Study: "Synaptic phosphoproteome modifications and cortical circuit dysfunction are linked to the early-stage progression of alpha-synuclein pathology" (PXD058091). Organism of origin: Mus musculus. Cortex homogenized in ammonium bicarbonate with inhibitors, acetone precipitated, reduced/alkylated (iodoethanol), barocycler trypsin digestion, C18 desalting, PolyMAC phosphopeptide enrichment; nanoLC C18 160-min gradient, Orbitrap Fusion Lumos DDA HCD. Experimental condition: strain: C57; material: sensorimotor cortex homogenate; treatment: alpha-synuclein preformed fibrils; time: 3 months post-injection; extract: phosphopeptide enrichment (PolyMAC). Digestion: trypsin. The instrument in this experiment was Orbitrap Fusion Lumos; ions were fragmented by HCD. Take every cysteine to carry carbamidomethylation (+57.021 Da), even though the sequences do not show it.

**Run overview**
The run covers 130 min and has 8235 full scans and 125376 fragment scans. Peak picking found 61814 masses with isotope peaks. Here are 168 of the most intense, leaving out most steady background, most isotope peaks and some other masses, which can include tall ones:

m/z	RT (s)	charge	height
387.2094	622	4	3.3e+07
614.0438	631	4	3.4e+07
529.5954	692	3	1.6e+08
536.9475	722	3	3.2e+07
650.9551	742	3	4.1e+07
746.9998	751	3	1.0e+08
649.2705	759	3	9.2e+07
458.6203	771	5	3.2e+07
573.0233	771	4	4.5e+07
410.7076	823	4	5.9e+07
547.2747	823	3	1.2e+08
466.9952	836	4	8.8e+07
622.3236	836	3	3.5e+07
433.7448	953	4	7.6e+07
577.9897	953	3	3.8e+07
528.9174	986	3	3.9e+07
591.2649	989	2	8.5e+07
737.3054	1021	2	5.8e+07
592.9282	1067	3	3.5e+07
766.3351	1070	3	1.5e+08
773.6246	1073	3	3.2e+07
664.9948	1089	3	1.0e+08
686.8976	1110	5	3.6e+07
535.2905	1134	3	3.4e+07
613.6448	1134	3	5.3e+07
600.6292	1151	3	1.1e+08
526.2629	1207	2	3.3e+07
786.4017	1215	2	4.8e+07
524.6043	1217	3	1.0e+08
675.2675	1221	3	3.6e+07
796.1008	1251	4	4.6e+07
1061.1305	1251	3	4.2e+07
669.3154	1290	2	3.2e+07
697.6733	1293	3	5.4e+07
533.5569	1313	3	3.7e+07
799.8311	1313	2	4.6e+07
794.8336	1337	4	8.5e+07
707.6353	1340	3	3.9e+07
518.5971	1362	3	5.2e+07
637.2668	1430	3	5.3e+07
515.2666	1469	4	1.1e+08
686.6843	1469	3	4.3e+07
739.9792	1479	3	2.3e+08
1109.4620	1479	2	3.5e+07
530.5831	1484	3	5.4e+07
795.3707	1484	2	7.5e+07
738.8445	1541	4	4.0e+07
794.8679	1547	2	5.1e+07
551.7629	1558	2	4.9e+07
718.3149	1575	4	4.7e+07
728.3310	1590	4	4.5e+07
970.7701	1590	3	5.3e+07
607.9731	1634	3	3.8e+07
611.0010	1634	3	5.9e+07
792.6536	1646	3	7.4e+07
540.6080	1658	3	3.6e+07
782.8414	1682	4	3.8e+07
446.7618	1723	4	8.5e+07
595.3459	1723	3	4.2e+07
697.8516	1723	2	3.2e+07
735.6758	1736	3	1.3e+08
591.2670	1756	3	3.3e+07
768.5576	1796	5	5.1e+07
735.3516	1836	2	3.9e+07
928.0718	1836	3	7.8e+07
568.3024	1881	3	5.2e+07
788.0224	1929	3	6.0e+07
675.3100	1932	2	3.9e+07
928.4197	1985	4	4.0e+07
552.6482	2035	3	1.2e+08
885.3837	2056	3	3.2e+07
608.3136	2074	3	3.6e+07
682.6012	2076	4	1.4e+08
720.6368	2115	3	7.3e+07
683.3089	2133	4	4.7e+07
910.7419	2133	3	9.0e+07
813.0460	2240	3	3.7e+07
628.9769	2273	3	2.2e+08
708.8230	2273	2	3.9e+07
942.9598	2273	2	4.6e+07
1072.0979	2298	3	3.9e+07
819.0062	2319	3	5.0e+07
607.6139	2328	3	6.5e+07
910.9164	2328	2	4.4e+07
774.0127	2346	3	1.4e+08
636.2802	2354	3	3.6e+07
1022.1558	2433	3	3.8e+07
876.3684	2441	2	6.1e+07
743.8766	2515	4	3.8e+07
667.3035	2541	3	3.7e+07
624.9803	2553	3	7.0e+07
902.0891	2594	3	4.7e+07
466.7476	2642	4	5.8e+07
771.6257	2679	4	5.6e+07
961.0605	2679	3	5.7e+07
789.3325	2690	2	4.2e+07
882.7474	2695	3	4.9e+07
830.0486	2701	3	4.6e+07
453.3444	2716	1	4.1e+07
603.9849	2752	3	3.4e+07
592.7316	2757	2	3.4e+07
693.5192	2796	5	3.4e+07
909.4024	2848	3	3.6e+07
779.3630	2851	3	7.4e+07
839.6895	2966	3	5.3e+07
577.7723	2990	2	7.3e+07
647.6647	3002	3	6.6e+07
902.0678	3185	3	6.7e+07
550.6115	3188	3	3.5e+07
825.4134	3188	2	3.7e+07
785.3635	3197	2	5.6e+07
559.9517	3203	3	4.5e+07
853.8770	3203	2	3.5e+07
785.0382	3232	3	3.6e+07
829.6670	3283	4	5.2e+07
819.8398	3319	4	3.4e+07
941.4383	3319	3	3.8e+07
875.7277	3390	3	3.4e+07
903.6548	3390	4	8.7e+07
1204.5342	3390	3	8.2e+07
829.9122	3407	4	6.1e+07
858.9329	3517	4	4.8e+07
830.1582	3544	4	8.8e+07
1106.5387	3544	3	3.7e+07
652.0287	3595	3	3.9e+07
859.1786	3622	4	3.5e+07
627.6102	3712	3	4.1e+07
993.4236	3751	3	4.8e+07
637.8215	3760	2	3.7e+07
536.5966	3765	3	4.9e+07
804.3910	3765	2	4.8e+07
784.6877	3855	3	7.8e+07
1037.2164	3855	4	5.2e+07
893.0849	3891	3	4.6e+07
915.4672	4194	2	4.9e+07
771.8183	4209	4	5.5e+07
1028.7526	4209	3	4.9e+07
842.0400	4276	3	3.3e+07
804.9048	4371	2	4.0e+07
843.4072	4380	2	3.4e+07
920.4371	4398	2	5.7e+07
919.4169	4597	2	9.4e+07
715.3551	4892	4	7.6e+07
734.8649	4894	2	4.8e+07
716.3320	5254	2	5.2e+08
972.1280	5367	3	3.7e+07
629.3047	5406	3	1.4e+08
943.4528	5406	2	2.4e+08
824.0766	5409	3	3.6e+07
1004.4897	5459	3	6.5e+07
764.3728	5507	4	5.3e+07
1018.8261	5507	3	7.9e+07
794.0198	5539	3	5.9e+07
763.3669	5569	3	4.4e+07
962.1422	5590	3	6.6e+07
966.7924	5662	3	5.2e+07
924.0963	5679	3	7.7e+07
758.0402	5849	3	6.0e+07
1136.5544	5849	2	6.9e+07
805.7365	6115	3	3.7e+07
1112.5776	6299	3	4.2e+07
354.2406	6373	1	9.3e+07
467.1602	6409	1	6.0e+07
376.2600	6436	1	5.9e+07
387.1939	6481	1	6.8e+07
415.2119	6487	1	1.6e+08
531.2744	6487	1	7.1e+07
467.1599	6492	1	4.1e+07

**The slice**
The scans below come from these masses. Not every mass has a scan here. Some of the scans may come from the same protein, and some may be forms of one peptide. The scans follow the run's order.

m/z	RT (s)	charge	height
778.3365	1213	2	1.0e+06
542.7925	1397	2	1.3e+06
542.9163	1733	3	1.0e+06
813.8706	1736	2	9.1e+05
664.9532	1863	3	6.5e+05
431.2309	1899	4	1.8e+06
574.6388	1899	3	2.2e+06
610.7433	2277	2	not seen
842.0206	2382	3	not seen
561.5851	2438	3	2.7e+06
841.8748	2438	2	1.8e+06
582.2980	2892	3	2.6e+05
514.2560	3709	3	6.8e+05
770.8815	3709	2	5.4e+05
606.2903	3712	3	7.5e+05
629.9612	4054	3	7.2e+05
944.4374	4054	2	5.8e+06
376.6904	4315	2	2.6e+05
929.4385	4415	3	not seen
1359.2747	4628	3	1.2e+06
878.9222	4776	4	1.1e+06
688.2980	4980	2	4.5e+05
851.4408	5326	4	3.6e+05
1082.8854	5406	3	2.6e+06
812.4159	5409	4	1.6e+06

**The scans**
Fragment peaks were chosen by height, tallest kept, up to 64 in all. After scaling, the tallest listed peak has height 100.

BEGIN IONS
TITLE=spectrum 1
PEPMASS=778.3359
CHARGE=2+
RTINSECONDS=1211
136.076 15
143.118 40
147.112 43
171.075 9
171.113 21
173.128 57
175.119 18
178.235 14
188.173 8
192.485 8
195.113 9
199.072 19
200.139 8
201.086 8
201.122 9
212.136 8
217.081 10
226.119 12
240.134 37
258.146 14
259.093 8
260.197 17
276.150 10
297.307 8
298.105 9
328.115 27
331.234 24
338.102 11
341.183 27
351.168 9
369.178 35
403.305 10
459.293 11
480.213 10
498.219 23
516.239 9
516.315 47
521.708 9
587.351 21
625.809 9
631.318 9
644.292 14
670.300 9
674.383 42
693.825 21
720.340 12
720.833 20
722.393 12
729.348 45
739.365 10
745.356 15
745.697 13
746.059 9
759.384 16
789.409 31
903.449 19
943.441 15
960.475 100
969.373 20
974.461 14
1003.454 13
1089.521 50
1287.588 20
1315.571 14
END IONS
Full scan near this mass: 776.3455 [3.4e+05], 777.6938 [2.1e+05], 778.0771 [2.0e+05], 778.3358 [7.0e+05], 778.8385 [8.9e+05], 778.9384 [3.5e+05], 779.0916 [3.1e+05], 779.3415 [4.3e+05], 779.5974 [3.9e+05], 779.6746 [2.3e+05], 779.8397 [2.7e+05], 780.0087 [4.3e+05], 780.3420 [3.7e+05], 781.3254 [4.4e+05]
Putative peptide: AVS[Phospho]EEGNDSAGGAALK [firm]
Source protein: Phosphodiesterase (Pde4d, E9PVU7)
Fragment assignments:
m/z 143.118: a2
m/z 147.112: y1
m/z 171.113: b2
m/z 240.134: b3-H3PO4
m/z 259.093: int EE
m/z 260.197: y2
m/z 331.234: y3
m/z 369.178: b4-H3PO4
m/z 459.293: y5
m/z 498.219: b5-H3PO4
m/z 516.315: y6
m/z 587.351: y7
m/z 644.292: y14-H3PO4 2+
m/z 674.383: y8
m/z 693.825: y15-H3PO4 2+
m/z 729.348: precursor-H3PO4 2+
m/z 789.409: y9
m/z 903.449: y10
m/z 943.441: y11-NH3
m/z 960.475: y11
m/z 1089.521: y12
m/z 1287.588: y14-H3PO4

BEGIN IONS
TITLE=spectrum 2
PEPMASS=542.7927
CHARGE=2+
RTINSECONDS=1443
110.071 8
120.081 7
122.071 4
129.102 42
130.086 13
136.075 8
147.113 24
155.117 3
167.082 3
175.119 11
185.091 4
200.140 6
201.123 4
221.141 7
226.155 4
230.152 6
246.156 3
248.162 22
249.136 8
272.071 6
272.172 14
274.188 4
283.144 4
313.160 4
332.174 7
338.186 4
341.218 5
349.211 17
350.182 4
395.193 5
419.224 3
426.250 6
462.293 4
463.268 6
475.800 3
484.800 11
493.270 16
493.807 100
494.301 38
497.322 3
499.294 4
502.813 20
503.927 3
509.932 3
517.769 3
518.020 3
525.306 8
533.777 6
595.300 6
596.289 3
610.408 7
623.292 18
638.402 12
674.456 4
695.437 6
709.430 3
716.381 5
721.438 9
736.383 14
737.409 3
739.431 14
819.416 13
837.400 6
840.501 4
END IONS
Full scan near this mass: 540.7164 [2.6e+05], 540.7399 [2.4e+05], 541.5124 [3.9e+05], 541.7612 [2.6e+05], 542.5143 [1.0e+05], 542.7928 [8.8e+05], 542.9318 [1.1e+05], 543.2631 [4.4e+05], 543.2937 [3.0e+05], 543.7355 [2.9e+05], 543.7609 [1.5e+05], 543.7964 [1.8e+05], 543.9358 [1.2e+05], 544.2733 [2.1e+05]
Putative peptide: RSS[Phospho]LVITTK [tentative] or RS[Phospho]SLVITTK [tentative]
The peaks do not settle the modification site.
Source protein: Voltage-gated potassium channel subunit beta-2 (Kcnab2, P62482) (or a close relative)
Fragment assignments (first sequence):
m/z 129.102: y1-H2O
m/z 130.086: y1-NH3
m/z 147.113: y1
m/z 230.152: y2-H2O
m/z 248.162: y2
m/z 313.160: b3-H3PO4
m/z 349.211: y3
m/z 419.224: b7 2+
m/z 426.250: b4-H3PO4
m/z 462.293: y4
m/z 493.807: precursor-H3PO4 2+
m/z 525.306: b5-H3PO4
m/z 533.777: precursor-H2O 2+
m/z 595.300: a5
m/z 623.292: b5
m/z 638.402: b6-H3PO4
m/z 674.456: y6
m/z 736.383: b6
m/z 739.431: b7-H3PO4
m/z 819.416: b7-H2O
m/z 840.501: b8-H3PO4

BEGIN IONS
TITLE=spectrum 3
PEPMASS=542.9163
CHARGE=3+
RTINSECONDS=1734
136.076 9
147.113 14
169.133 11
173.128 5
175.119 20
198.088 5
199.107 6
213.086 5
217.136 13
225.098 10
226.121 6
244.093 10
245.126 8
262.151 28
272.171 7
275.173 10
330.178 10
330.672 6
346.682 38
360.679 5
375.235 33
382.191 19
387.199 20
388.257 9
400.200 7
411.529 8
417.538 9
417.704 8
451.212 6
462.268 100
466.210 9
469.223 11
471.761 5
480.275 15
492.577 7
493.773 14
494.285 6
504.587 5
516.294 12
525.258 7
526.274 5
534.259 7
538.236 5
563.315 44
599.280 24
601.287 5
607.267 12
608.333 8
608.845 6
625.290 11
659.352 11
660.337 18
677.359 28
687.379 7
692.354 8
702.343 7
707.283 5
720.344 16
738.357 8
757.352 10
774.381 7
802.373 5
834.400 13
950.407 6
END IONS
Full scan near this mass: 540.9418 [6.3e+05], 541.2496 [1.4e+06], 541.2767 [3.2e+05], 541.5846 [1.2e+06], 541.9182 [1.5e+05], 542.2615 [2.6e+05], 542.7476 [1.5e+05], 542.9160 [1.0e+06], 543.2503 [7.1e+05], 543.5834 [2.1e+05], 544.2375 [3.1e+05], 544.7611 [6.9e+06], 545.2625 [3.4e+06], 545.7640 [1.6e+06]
Putative peptide: LMHSSS[Phospho]LNNTSISR [tentative] or LMHSS[Phospho]SLNNTSISR [speculative] or LMHS[Phospho]SSLNNTSISR [speculative]
The peaks do not settle the modification site.
Source protein: Phosphodiesterase (Pde4b, B1AWC9)
Fragment assignments (first sequence):
m/z 175.119: y1
m/z 217.136: a2
m/z 225.098: int HS
m/z 245.126: y2-NH3
m/z 262.151: y2
m/z 330.178: y6-H2O 2+
m/z 330.672: y6-NH3 2+
m/z 375.235: y3
m/z 382.191: b3
m/z 387.199: y7-H2O 2+
m/z 451.212: b4-H2O
m/z 462.268: y4
m/z 469.223: b4
m/z 563.315: y5
m/z 659.352: y6-H2O
m/z 660.337: y6-NH3
m/z 677.359: y6
m/z 738.357: b7-H3PO4
m/z 774.381: y7-NH3

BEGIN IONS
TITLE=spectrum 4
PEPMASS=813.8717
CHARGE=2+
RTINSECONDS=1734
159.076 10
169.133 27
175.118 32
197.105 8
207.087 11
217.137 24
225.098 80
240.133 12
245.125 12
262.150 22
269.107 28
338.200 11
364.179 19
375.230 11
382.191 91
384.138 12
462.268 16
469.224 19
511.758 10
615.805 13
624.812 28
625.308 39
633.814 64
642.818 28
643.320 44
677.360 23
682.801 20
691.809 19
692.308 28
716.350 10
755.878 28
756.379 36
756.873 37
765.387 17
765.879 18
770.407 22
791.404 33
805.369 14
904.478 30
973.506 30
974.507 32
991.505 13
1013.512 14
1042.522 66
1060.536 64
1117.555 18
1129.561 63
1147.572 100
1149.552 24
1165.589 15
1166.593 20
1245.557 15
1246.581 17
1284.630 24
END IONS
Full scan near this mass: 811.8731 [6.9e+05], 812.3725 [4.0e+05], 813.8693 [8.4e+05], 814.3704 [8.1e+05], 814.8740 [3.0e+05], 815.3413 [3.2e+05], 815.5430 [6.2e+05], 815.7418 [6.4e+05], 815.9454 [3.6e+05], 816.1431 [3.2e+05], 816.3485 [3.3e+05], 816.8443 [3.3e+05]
Putative peptide: LMHSSS[Phospho]LNNTSISR [fair] or LMHSS[Phospho]SLNNTSISR [speculative]
The peaks do not settle the modification site.
Source protein: Phosphodiesterase (Pde4b, B1AWC9)
Fragment assignments (first sequence):
m/z 175.118: y1
m/z 197.105: int HS-CO
m/z 207.087: int HS-H2O
m/z 217.137: a2
m/z 225.098: int HS
m/z 245.125: y2-NH3
m/z 262.150: y2
m/z 269.107: int MH
m/z 364.179: b3-H2O
m/z 375.230: y3
m/z 382.191: b3
m/z 462.268: y4
m/z 469.224: b4
m/z 642.818: y12-H3PO4 2+
m/z 677.360: y6
m/z 682.801: y12-H2O 2+
m/z 691.809: y12 2+
m/z 692.308: y12 2+ M+1
m/z 791.404: y7
m/z 805.369: precursor-NH3 2+
m/z 904.478: y8
m/z 973.506: y9-H3PO4
m/z 974.507: y9-H3PO4 M+1
m/z 1060.536: y10-H3PO4
m/z 1147.572: y11-H3PO4
m/z 1245.557: y11
m/z 1284.630: y12-H3PO4

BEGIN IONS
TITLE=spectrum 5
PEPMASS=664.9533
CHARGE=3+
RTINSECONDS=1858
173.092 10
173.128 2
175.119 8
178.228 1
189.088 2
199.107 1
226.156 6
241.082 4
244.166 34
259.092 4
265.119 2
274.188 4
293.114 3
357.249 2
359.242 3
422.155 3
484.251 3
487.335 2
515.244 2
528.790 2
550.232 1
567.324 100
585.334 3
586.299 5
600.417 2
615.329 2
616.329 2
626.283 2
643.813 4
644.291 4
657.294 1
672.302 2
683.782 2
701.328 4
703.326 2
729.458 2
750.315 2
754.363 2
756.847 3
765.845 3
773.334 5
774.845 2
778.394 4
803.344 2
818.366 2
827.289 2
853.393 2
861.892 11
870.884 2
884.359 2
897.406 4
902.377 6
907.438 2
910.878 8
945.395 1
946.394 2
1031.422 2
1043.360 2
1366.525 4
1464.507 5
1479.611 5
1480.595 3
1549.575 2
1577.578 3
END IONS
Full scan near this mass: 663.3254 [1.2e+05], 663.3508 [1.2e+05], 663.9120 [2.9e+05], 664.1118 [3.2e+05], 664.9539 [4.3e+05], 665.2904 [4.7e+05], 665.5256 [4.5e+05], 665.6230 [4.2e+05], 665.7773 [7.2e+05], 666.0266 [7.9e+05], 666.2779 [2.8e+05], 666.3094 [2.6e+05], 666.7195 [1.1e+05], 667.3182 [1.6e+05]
Putative peptide: TASETRSEGS[Phospho]EYEEIPK [tentative] or TASETRS[Phospho]EGSEYEEIPK [tentative]
The peaks do not settle the modification site.
Source protein: Protein PRRC2A (Prrc2a, Q7TSC1)
Fragment assignments (first sequence):
m/z 173.092: b2
m/z 226.156: y2-H2O
m/z 244.166: y2
m/z 357.249: y3
m/z 422.155: int EYE
m/z 615.329: y5
m/z 703.326: y12-H3PO4 2+
m/z 778.394: y6
m/z 818.366: y14-H3PO4 2+
m/z 861.892: y15-H3PO4 2+
m/z 897.406: y16-H3PO4 2+
m/z 902.377: b9-NH3
m/z 907.438: y7
m/z 910.878: y15 2+
m/z 946.394: y16 2+

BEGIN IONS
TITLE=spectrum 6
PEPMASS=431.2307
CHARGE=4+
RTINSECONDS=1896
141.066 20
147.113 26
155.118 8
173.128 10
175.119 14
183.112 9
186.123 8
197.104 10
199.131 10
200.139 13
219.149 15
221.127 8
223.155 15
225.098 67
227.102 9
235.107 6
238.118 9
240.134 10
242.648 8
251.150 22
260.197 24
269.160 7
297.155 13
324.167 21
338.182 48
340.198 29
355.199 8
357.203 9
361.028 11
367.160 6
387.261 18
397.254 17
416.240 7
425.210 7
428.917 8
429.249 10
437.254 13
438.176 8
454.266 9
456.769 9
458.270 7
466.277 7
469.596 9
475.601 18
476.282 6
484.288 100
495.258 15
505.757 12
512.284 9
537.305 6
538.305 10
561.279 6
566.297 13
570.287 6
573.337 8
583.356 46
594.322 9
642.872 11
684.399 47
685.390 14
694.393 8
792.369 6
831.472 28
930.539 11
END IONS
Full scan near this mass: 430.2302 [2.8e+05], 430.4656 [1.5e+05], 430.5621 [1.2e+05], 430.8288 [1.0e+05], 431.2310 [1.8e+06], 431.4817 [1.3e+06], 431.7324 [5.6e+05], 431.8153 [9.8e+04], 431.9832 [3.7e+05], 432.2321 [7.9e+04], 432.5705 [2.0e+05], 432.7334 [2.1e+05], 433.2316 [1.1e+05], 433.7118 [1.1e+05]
Putative peptide: AKGT[Phospho]PEKVFTVSHIK [firm]
Source protein: Synaptic vesicle glycoprotein 2B (Sv2b, Q8BG39)
Fragment assignments:
m/z 147.113: y1
m/z 183.112: b2-NH3
m/z 186.123: int KG
m/z 197.104: int SH-CO
m/z 199.131: y3 2+
m/z 200.139: b2
m/z 223.155: int HI-CO
m/z 225.098: int SH
m/z 227.102: int PE
m/z 240.134: b3-NH3
m/z 242.648: y4 2+
m/z 251.150: int HI
m/z 260.197: y2
m/z 324.167: int VSH
m/z 338.182: int SHI
m/z 340.198: b4-H3PO4
m/z 355.199: int PEK
m/z 397.254: y3
m/z 416.240: y7 2+
m/z 428.917: y11 3+
m/z 429.249: y11 3+ M+1
m/z 437.254: b5-H3PO4
m/z 438.176: b4
m/z 454.266: int PEKV
m/z 456.769: y8-H2O 2+
m/z 466.277: y4-H2O
m/z 484.288: y4
m/z 561.279: b10-H2O 2+
m/z 566.297: b6-H3PO4
m/z 583.356: y5
m/z 642.872: y11 2+
m/z 684.399: y6
m/z 694.393: b7-H3PO4
m/z 792.369: b7
m/z 831.472: y7
m/z 930.539: y8

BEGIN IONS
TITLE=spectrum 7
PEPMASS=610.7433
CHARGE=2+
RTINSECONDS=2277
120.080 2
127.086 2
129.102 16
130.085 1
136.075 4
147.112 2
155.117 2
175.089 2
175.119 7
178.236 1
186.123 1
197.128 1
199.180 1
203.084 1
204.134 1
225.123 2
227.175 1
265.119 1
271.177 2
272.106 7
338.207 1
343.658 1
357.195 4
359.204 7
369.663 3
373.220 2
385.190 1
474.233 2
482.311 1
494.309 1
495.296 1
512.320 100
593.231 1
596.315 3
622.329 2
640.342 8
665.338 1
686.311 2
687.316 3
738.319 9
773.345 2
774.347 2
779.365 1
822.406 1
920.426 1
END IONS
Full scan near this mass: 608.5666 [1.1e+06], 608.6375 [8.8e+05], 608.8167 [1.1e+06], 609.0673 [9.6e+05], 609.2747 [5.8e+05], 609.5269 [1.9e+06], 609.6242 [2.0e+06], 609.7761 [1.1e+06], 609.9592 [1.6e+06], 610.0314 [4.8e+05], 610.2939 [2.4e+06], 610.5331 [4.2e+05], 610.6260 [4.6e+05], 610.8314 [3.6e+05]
Putative peptide: AMS[Phospho]IPTS[Phospho]PTR [good] or AMS[Phospho]IPT[Phospho]SPTR [speculative]
The peaks do not settle the modification site.
Source protein: Corticotropin-releasing factor receptor 1 (Crhr1, P35347) (or a close relative)
Fragment assignments (first sequence):
m/z 175.089: a2
m/z 175.119: y1
m/z 203.084: b2
m/z 272.106: b3-H3PO4
m/z 369.663: y6 2+
m/z 373.220: y3
m/z 385.190: b4-H3PO4
m/z 640.342: y6-H3PO4
m/z 738.319: y6
m/z 920.426: y8-H3PO4
Further peaks fit a co-eluting peptide: SGKYDLDFKSPDDPSR/3 at m/z 609.62, with y3 359.204, y4 474.233, y6 686.311, y7 773.345

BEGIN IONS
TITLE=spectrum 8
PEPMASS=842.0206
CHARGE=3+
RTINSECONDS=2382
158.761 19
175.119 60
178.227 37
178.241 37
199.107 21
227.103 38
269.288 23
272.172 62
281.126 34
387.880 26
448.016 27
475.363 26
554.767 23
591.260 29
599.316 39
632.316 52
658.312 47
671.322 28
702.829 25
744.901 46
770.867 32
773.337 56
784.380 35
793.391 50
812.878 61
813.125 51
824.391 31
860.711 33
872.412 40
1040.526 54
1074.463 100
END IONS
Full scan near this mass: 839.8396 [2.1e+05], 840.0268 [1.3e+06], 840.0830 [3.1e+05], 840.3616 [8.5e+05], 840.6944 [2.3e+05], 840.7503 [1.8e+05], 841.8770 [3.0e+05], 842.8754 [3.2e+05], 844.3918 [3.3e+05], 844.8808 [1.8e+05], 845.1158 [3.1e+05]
Putative peptide: SSCKQPGMGPGS[Phospho]PVSDVDQEEPR [fair] or S[Phospho]SCKQPGMGPGSPVSDVDQEEPR [speculative]
The peaks do not settle the modification site.
Source protein: Phospholipid phosphatase-related protein type 3 (Plppr3, Q7TPB0)
Fragment assignments (first sequence):
m/z 175.119: y1
m/z 272.172: y2
m/z 591.260: b5
m/z 658.312: y5
m/z 773.337: y6
m/z 872.412: y7
m/z 1074.463: y9

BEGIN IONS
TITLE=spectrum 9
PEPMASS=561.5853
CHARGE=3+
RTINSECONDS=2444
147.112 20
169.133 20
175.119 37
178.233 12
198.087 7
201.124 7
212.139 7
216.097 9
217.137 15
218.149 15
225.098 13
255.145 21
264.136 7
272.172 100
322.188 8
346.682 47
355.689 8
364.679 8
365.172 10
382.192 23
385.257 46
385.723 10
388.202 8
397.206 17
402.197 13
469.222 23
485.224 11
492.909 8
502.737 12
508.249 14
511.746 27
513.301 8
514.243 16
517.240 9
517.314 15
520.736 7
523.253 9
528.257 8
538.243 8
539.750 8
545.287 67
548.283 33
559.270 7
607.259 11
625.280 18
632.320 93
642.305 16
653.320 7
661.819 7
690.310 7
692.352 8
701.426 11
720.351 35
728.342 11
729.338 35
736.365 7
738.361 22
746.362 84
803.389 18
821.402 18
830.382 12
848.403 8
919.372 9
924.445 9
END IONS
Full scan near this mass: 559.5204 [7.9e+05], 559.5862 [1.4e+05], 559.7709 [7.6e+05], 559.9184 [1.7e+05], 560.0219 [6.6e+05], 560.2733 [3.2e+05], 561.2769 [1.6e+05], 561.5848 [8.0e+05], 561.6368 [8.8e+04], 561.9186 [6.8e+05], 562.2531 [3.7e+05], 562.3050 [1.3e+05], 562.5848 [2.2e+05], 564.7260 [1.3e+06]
Putative peptide: LMHSSS[Phospho]LTNSCIPR [tentative] or LMHSS[Phospho]SLTNSCIPR [tentative] or LMHS[Phospho]SSLTNSCIPR [speculative]
The peaks do not settle the modification site.
Source protein: Phosphodiesterase (Pde4d, E9PVU7)
Fragment assignments (first sequence):
m/z 175.119: y1
m/z 198.087: int TN-H2O
m/z 216.097: int TN
m/z 217.137: a2
m/z 225.098: int HS
m/z 255.145: y2-NH3
m/z 272.172: y2
m/z 364.679: y6-H2O 2+
m/z 365.172: y6-NH3 2+
m/z 382.192: b3
m/z 385.257: y3
m/z 469.222: b4
m/z 528.257: y4-NH3
m/z 538.243: b5-H2O
m/z 545.287: y4
m/z 625.280: b6-H3PO4
m/z 632.320: y5
m/z 729.338: y6-NH3
m/z 738.361: b7-H3PO4
m/z 746.362: y6
m/z 830.382: y7-NH3
m/z 919.372: b8-H2O

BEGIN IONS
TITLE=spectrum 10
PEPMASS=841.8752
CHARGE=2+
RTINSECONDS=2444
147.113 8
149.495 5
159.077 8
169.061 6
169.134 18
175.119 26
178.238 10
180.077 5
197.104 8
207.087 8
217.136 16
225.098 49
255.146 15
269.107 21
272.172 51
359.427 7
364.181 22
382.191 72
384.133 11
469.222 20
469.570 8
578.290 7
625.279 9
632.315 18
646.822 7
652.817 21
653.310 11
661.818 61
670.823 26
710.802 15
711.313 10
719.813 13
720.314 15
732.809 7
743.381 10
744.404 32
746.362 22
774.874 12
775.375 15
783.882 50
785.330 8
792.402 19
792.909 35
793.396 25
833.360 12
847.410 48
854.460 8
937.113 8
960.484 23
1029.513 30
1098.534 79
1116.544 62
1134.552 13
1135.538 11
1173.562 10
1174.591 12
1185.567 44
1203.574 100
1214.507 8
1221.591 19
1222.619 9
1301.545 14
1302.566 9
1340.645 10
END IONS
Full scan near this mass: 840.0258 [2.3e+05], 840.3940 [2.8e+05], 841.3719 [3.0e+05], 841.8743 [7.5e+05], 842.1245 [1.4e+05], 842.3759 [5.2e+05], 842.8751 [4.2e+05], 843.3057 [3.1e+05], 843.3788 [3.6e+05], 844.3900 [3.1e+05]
Putative peptide: LMHSSS[Phospho]LTNSCIPR [good]
Source protein: Phosphodiesterase (Pde4d, E9PVU7)
Fragment assignments:
m/z 175.119: y1
m/z 197.104: int HS-CO
m/z 207.087: int HS-H2O
m/z 217.136: a2
m/z 225.098: int HS
m/z 255.146: y2-NH3
m/z 269.107: int MH
m/z 272.172: y2
m/z 364.181: b3-H2O
m/z 382.191: b3
m/z 469.222: b4
m/z 625.279: b6-H3PO4
m/z 632.315: y5
m/z 670.823: y12-H3PO4 2+
m/z 710.802: y12-H2O 2+
m/z 719.813: y12 2+
m/z 720.314: y12 2+ M+1
m/z 746.362: y6
m/z 785.330: y13 2+
m/z 833.360: precursor-NH3 2+
m/z 847.410: y7
m/z 960.484: y8
m/z 1029.513: y9-H3PO4
m/z 1116.544: y10-H3PO4
m/z 1203.574: y11-H3PO4
m/z 1214.507: y10
m/z 1301.545: y11
m/z 1340.645: y12-H3PO4

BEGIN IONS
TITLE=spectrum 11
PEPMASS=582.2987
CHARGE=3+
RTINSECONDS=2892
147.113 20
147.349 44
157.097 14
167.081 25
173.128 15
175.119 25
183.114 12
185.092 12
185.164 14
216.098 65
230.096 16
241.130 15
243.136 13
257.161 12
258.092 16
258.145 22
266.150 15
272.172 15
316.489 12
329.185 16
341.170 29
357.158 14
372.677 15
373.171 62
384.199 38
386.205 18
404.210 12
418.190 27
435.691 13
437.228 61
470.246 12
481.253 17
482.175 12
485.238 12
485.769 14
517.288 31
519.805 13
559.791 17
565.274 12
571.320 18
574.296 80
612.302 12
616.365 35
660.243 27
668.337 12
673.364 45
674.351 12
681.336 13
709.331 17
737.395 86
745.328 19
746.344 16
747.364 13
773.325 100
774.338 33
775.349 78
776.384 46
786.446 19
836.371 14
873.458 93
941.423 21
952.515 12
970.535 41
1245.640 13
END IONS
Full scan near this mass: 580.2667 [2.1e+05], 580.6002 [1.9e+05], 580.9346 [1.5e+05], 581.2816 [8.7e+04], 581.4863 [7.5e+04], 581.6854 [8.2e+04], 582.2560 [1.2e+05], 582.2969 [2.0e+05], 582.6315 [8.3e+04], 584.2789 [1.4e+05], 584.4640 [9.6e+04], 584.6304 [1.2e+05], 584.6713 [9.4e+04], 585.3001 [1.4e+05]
Putative peptide: SRAS[Phospho]PPVPSLVGTSGPR [fair] or S[Phospho]RASPPVPSLVGTSGPR [speculative]
The peaks do not settle the modification site.
Source protein: Delphilin (Grid2ip, Q0QWG9)
Fragment assignments (first sequence):
m/z 175.119: y1
m/z 241.130: b5-H3PO4 2+
m/z 258.145: int VGT
m/z 272.172: y2
m/z 384.199: b4-H3PO4
m/z 481.253: b5-H3PO4
m/z 482.175: b4
m/z 485.769: y10 2+
m/z 574.296: y6
m/z 673.364: y7
m/z 775.349: b7
m/z 786.446: y8
m/z 941.423: b9-H2O
m/z 952.515: y10-H2O
m/z 970.535: y10

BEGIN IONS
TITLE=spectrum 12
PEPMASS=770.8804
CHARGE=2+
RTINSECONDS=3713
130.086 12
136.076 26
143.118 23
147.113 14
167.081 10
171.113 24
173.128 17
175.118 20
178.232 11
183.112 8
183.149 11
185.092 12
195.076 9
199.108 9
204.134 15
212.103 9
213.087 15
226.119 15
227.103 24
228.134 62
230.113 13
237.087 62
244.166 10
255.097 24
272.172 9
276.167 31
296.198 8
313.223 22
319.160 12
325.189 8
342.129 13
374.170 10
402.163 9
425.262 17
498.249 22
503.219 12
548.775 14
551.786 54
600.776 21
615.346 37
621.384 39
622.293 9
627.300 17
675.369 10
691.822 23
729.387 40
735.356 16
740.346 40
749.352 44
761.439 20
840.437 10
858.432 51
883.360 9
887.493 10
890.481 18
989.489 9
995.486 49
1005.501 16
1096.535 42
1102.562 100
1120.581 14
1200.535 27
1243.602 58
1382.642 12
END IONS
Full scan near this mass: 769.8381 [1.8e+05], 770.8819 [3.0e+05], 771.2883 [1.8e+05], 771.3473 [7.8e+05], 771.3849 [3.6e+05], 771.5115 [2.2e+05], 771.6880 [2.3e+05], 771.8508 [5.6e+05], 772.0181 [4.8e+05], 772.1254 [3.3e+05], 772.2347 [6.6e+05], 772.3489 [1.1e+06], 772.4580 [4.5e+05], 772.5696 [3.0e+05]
Putative peptide: GLGLPDEAS[Phospho]PVHLR [firm]
Source protein: Phospholipid phosphatase-related protein type 3 (Plppr3, Q7TPB0)
Fragment assignments:
m/z 143.118: a2
m/z 171.113: b2
m/z 175.118: y1
m/z 228.134: b3
m/z 342.129: int PDE
m/z 425.262: y3
m/z 551.786: y10-H3PO4 2+
m/z 600.776: y10 2+
m/z 621.384: y5
m/z 761.439: y7-H3PO4
m/z 890.481: y8-H3PO4
m/z 1005.501: y9-H3PO4
m/z 1102.562: y10-H3PO4
m/z 1200.535: y10

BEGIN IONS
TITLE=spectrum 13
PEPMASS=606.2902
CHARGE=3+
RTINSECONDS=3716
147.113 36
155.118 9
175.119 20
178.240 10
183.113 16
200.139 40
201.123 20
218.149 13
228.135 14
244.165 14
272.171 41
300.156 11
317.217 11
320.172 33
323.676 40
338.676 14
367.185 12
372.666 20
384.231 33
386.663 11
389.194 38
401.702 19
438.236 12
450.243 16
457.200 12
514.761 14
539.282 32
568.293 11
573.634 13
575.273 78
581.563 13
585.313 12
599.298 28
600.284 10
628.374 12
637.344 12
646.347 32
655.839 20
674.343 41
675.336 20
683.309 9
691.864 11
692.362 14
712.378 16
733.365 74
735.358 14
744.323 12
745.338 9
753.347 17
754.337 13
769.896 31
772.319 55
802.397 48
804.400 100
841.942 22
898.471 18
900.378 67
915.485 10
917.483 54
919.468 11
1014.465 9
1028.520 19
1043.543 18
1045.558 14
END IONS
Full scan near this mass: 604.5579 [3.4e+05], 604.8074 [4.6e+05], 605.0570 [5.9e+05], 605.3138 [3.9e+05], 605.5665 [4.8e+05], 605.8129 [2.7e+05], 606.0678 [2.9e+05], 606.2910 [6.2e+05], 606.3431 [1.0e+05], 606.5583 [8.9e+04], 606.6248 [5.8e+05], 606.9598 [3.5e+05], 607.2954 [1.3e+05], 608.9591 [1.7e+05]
Putative peptide: RYS[Phospho]WVQLAGHTGSFK [firm]
Source protein: Inositol-trisphosphate 3-kinase A (Itpka, Q8R071)
Fragment assignments:
m/z 147.113: y1
m/z 200.139: int VQ-CO
m/z 228.135: int VQ
m/z 320.172: b2
m/z 338.676: y6 2+
m/z 367.185: y7 2+
m/z 386.663: b5 2+
m/z 389.194: b3-H3PO4
m/z 401.702: b6-H3PO4 2+
m/z 438.236: y4
m/z 450.243: y9-H2O 2+
m/z 514.761: y10-NH3 2+
m/z 539.282: y5
m/z 573.634: precursor-H3PO4 3+
m/z 575.273: b4-H3PO4
m/z 600.284: precursor-H2O 3+
m/z 674.343: b5-H3PO4
m/z 733.365: y7
m/z 744.323: a5
m/z 772.319: b5
m/z 802.397: b6-H3PO4
m/z 804.400: y8
m/z 900.378: b6
m/z 915.485: b7-H3PO4
m/z 917.483: y9
m/z 1028.520: y10-NH3
m/z 1043.543: b9-H3PO4

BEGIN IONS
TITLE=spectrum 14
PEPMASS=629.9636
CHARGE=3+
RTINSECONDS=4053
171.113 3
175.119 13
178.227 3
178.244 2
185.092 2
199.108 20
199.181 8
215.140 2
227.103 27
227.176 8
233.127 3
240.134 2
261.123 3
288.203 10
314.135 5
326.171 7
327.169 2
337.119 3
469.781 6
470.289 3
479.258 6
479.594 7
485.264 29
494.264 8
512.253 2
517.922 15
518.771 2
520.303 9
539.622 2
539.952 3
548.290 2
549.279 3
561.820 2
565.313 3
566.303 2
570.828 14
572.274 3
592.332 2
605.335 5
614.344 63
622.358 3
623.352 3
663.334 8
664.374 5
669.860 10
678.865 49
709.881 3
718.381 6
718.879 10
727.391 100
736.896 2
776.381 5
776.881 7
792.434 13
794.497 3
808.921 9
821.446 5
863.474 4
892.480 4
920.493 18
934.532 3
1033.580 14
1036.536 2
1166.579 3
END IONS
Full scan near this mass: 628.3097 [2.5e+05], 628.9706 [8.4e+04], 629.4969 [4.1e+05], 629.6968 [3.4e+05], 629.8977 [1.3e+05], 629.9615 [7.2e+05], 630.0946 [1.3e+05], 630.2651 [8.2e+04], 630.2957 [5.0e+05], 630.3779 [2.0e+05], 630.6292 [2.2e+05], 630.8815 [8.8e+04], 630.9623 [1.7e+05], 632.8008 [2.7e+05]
Putative peptide: [Acetyl]-MYPESTTGSPARLS[Phospho]LR [good] or [Acetyl]-MYPESTTGS[Phospho]PARLSLR [speculative]
The peaks do not settle the modification site.
Source protein: Voltage-gated potassium channel subunit beta-2 (Kcnab2, P62482)
Fragment assignments (first sequence):
m/z 175.119: y1
m/z 185.092: int SP
m/z 199.108: int PE-CO
m/z 227.103: int PE
m/z 233.127: int YP-CO
m/z 261.123: int YP
m/z 288.203: y2
m/z 314.135: int PES
m/z 337.119: b2
m/z 469.781: y9-H3PO4 2+
m/z 517.922: y14 3+
m/z 518.771: y9 2+
m/z 520.303: y10-H3PO4 2+
m/z 570.828: y11-H3PO4 2+
m/z 572.274: y15 3+
m/z 614.344: y12-H3PO4 2+
m/z 663.334: y12 2+
m/z 678.865: y13-H3PO4 2+
m/z 727.391: y14-H3PO4 2+
m/z 776.381: y14 2+
m/z 776.881: y14 2+ M+1
m/z 794.497: y7-H3PO4
m/z 808.921: y15-H3PO4 2+
m/z 892.480: y7
m/z 1036.536: y9

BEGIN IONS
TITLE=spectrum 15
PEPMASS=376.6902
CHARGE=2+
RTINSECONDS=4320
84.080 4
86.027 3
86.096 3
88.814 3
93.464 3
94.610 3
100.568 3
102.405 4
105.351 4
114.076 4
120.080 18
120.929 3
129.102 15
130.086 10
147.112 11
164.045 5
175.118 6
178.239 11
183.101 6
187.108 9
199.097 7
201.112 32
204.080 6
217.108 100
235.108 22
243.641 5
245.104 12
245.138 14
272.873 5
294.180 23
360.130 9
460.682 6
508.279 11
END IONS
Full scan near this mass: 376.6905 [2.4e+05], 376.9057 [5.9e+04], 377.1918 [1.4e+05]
Putative peptide: none found

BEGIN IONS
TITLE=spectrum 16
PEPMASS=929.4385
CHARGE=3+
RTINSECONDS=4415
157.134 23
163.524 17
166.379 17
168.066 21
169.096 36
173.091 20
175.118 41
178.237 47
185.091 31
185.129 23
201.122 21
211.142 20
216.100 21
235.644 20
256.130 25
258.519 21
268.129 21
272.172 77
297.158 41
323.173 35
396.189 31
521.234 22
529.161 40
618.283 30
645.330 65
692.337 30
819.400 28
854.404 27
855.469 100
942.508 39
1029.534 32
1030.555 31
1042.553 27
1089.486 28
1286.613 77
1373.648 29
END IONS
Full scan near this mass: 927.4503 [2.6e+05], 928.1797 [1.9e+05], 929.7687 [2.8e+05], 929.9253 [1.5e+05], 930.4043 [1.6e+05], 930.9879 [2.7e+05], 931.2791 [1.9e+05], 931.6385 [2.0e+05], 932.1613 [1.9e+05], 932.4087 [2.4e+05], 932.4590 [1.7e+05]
Putative peptide: ALATPSTPPNS[Phospho]PAQSPCSSPLPFEPR [speculative] or ALAT[Phospho]PSTPPNSPAQSPCSSPLPFEPR [speculative] or ALATPST[Phospho]PPNSPAQSPCSSPLPFEPR [speculative] or ALATPS[Phospho]TPPNSPAQSPCSSPLPFEPR [speculative]
The peaks do not settle the modification site.
Source protein: Trafficking protein, kinesin binding 2 (Trak2, Q6P9N8)
Fragment assignments (first sequence):
m/z 157.134: a2
m/z 169.096: int PA
m/z 173.091: int AT
m/z 175.118: y1
m/z 185.091: int PS
m/z 185.129: b2
m/z 211.142: int PL
m/z 272.172: y2
m/z 323.173: y5 2+
m/z 645.330: y5
m/z 855.469: y7
m/z 942.508: y8
m/z 1029.534: y9
m/z 1286.613: y11
m/z 1373.648: y12

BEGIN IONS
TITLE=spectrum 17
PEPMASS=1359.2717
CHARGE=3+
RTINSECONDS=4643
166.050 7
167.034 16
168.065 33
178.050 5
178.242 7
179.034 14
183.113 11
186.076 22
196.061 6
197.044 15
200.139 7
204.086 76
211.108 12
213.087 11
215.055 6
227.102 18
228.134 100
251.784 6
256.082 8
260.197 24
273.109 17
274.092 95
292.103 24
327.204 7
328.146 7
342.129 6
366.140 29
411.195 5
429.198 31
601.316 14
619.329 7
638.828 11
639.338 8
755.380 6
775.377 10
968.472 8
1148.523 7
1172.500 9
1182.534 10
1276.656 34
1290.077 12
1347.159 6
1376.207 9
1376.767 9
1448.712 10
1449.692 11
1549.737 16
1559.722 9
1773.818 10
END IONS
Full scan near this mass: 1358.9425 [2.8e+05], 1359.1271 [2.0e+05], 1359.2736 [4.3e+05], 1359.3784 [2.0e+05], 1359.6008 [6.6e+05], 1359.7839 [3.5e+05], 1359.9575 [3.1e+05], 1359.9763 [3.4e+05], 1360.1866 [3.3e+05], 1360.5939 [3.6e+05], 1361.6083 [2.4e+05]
Putative peptide: no reliable match

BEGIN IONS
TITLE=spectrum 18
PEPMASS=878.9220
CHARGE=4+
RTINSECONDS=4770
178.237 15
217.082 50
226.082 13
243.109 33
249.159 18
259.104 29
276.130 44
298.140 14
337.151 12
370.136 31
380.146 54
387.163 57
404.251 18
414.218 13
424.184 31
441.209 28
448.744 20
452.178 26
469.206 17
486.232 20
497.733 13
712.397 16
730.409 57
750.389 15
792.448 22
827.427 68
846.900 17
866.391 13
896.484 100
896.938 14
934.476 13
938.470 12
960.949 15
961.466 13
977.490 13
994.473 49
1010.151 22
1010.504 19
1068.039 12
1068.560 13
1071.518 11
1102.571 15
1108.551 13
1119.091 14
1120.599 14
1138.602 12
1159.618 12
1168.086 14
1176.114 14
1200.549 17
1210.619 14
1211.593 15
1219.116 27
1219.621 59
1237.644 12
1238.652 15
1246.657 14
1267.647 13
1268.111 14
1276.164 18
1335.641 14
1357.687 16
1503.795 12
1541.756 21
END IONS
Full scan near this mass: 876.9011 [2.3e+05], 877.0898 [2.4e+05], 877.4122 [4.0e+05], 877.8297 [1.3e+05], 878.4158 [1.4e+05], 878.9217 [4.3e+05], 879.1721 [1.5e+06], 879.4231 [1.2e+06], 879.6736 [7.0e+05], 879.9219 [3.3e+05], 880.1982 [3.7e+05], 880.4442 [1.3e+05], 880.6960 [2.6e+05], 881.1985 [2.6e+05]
Putative peptide: SGNQVSEYISNTFLDKQHEVEIPS[Phospho]PTQKEK [good]
Source protein: Phosphodiesterase (Pde4d, E9PVU7)
Fragment assignments:
m/z 259.104: b3
m/z 370.136: b4-NH3
m/z 380.146: int SEY
m/z 387.163: b4
m/z 404.251: y3
m/z 448.744: y8-H3PO4 2+
m/z 469.206: b5-NH3
m/z 486.232: b5
m/z 497.733: y8 2+
m/z 712.397: y6-H2O
m/z 730.409: y6
m/z 896.484: y8-H3PO4
m/z 1138.602: y10-H3PO4
m/z 1219.116: y21-H3PO4 2+
m/z 1219.621: y21-H3PO4 2+ M+1
m/z 1268.111: y21 2+
m/z 1503.795: y13-H3PO4

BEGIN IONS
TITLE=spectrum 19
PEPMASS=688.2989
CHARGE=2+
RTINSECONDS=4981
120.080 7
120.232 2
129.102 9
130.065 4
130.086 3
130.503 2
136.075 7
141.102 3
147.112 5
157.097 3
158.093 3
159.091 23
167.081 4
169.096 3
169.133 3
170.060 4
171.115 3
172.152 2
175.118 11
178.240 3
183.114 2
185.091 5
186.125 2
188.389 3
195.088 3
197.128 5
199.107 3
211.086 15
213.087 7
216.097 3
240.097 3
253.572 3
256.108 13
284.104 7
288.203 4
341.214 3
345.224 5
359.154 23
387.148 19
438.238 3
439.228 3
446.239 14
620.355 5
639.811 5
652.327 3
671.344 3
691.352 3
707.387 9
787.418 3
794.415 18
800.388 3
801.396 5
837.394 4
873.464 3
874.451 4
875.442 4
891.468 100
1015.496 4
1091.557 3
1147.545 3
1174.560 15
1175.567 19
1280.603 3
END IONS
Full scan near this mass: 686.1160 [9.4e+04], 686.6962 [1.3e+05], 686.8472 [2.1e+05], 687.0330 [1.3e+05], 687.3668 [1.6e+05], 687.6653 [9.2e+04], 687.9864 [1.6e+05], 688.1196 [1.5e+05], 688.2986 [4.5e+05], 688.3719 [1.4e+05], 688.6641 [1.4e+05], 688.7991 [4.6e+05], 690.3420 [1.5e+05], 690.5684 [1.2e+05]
Putative peptide: MS[Phospho]WPSSFQGLR [firm]
Source protein: Phosphodiesterase (Pde4d, E9PVU7)
Fragment assignments:
m/z 120.080: imm F
m/z 157.097: int PS-CO
m/z 158.093: y1-NH3
m/z 159.091: imm W
m/z 167.081: int PS-H2O
m/z 171.115: int GL
m/z 175.118: y1
m/z 185.091: int PS
m/z 288.203: y2
m/z 345.224: y3
m/z 387.148: b3-H3PO4
m/z 446.239: y8 2+
m/z 620.355: y5
m/z 707.387: y6
m/z 794.415: y7
m/z 873.464: y8-H2O
m/z 891.468: y8

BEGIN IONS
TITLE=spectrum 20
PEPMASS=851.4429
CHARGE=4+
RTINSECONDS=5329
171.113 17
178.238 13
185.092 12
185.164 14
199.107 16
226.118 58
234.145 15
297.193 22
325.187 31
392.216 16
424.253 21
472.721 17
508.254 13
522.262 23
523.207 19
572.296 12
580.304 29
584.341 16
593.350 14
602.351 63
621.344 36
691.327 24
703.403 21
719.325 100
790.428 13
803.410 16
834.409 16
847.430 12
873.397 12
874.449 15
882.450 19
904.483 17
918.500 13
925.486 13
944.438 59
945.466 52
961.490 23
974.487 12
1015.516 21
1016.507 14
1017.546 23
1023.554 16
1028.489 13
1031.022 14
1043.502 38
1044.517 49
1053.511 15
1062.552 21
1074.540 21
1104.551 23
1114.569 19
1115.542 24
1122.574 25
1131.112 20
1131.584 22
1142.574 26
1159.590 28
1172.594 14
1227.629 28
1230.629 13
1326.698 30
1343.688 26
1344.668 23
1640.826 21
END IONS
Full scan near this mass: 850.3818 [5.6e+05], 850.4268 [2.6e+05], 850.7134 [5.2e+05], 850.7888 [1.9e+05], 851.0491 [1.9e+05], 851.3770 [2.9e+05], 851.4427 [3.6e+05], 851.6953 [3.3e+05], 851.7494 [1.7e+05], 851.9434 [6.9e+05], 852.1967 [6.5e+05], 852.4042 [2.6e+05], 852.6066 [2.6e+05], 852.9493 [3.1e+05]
Putative peptide: RAS[Phospho]AGPVPGAVVIAEGLHPSLPSPTGNSTPLGTSK [firm]
Source protein: TBC1 domain family member 10B (Tbc1d10b, Q8BHL3)
Fragment assignments:
m/z 171.113: int AV
m/z 185.092: int PS
m/z 199.107: int PT
m/z 226.118: int AGP
m/z 234.145: y2
m/z 325.187: int AGPV
m/z 392.216: y4
m/z 472.721: b10 2+
m/z 522.262: b11 2+
m/z 523.207: b5
m/z 580.304: y12 2+
m/z 584.341: y6-H2O
m/z 602.351: y6
m/z 621.344: b7-H3PO4
m/z 691.327: a7
m/z 703.403: y7
m/z 719.325: b7
m/z 790.428: y8
m/z 873.397: b9
m/z 904.483: y9
m/z 944.438: b10
m/z 961.490: y10
m/z 1015.516: a11
m/z 1043.502: b11
m/z 1044.517: y11-H2O
m/z 1062.552: y11
m/z 1074.540: y22 2+
m/z 1122.574: b23 2+
m/z 1131.112: y23 2+
m/z 1142.574: b12
m/z 1159.590: y12
m/z 1326.698: b14
m/z 1343.688: y14
m/z 1640.826: y17

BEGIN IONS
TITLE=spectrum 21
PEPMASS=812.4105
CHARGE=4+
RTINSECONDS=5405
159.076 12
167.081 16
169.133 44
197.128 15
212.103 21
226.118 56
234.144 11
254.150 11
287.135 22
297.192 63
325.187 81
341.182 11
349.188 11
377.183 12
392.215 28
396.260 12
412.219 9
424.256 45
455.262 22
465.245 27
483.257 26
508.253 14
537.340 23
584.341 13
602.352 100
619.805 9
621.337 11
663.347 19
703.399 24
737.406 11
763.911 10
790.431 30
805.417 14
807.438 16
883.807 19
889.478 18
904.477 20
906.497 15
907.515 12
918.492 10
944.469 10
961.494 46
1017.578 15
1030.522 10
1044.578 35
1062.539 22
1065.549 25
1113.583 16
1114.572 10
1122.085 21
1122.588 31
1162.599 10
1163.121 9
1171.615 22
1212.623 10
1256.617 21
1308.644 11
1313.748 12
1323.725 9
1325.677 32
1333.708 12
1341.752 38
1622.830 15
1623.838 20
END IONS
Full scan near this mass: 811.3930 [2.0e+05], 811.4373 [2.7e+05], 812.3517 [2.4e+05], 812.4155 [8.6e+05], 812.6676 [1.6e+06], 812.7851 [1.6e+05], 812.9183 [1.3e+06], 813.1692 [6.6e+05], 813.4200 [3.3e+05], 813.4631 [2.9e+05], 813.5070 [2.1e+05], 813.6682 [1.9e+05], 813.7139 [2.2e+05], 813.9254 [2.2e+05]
Compared with scan 20, the neutral mass is about 156.13 Da lighter. The peaks in common include scan 20's y2, y4, y6, y7, y8, y9, y10 and y11.
Putative peptide: ASAGPVPGAVVIAEGLHPSLPS[Phospho]PTGNSTPLGTSK [good]
Source protein: TBC1 domain family member 10B (Tbc1d10b, Q8BHL3)
Fragment assignments:
m/z 159.076: b2
m/z 169.133: int PV-CO
m/z 197.128: int PV
m/z 212.103: b3-H2O
m/z 226.118: int AGP
m/z 234.144: y2
m/z 254.150: int GPV
m/z 287.135: b4
m/z 325.187: int AGPV
m/z 392.215: y4
m/z 424.256: int PGAVV
m/z 455.262: a6
m/z 465.245: b6-H2O
m/z 483.257: b6
m/z 537.340: int PGAVVI
m/z 584.341: y6-H2O
m/z 602.352: y6
m/z 663.347: y14-H3PO4 2+
m/z 703.399: y7
m/z 763.911: b17 2+
m/z 790.431: y8
m/z 807.438: b10
m/z 904.477: y9
m/z 906.497: b11
m/z 944.469: y10-NH3
m/z 961.494: y10
m/z 1062.539: y11
m/z 1065.549: y22-H3PO4 2+
m/z 1122.085: y23-H3PO4 2+
m/z 1122.588: y23-H3PO4 2+ M+1
m/z 1171.615: y24-H3PO4 2+
m/z 1325.677: y14-H3PO4
m/z 1333.708: y28-H3PO4 2+
m/z 1622.830: y17-H3PO4
m/z 1623.838: y17-H3PO4 M+1

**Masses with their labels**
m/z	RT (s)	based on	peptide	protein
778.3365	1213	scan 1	AVS[Phospho]EEGNDSAGGAALK	Pde4d
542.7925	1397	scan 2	RSS[Phospho]LVITTK (site uncertain)	Kcnab2 (or a close relative)
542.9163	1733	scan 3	LMHSSS[Phospho]LNNTSISR (site uncertain)	Pde4b
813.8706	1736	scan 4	LMHSSS[Phospho]LNNTSISR (site uncertain)	Pde4b
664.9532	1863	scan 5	TASETRSEGS[Phospho]EYEEIPK (site uncertain)	Prrc2a
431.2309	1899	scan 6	AKGT[Phospho]PEKVFTVSHIK	Sv2b
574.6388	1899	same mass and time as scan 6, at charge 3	AKGT[Phospho]PEKVFTVSHIK	Sv2b
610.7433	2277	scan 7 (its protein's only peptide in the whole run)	AMS[Phospho]IPTS[Phospho]PTR (site uncertain)	Crhr1 (or a close relative) (rests on one peptide)
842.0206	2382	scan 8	SSCKQPGMGPGS[Phospho]PVSDVDQEEPR (site uncertain)	Plppr3
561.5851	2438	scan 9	LMHSSS[Phospho]LTNSCIPR (site uncertain)	Pde4d
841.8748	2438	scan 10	LMHSSS[Phospho]LTNSCIPR	Pde4d
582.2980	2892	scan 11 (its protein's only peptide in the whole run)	SRAS[Phospho]PPVPSLVGTSGPR (site uncertain)	Grid2ip (rests on one peptide)
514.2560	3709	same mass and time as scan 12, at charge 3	GLGLPDEAS[Phospho]PVHLR	Plppr3
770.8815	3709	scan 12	GLGLPDEAS[Phospho]PVHLR	Plppr3
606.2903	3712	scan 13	RYS[Phospho]WVQLAGHTGSFK	Itpka
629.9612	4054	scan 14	[Acetyl]-MYPESTTGSPARLS[Phospho]LR (site uncertain)	Kcnab2
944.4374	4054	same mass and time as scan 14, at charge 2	[Acetyl]-MYPESTTGSPARLS[Phospho]LR (site uncertain)	Kcnab2
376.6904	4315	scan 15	unassigned	-
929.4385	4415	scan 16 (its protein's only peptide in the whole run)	ALATPSTPPNS[Phospho]PAQSPCSSPLPFEPR (site uncertain)	Trak2 (rests on one peptide)
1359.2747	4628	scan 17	unassigned	-
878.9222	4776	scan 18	SGNQVSEYISNTFLDKQHEVEIPS[Phospho]PTQKEK	Pde4d
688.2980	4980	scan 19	MS[Phospho]WPSSFQGLR	Pde4d
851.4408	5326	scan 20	RAS[Phospho]AGPVPGAVVIAEGLHPSLPSPTGNSTPLGTSK	Tbc1d10b
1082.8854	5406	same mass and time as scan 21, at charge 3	ASAGPVPGAVVIAEGLHPSLPS[Phospho]PTGNSTPLGTSK	Tbc1d10b
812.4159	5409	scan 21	ASAGPVPGAVVIAEGLHPSLPS[Phospho]PTGNSTPLGTSK	Tbc1d10b

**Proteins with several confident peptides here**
- Scans 1, 9, 10, 18 and 19: 4 peptides of Phosphodiesterase (Pde4d, E9PVU7). These scans cover residues 12-27, 136-146, 320-349 and 365-378 of its 803 residues.
- Scans 2 and 14: 2 peptides of Voltage-gated potassium channel subunit beta-2 (Kcnab2, P62482). These scans cover residues 1-16 and 110-118 of its 367 residues. 1 of the peptides could also come from a close relative.
- Scans 8 and 12: 2 peptides of Phospholipid phosphatase-related protein type 3 (Plppr3, Q7TPB0). These scans cover residues 418-431 and 630-652 of its 716 residues.
- Scans 20 and 21: 2 peptides of TBC1 domain family member 10B (Tbc1d10b, Q8BHL3). These scans cover residues 671-705 of its 798 residues.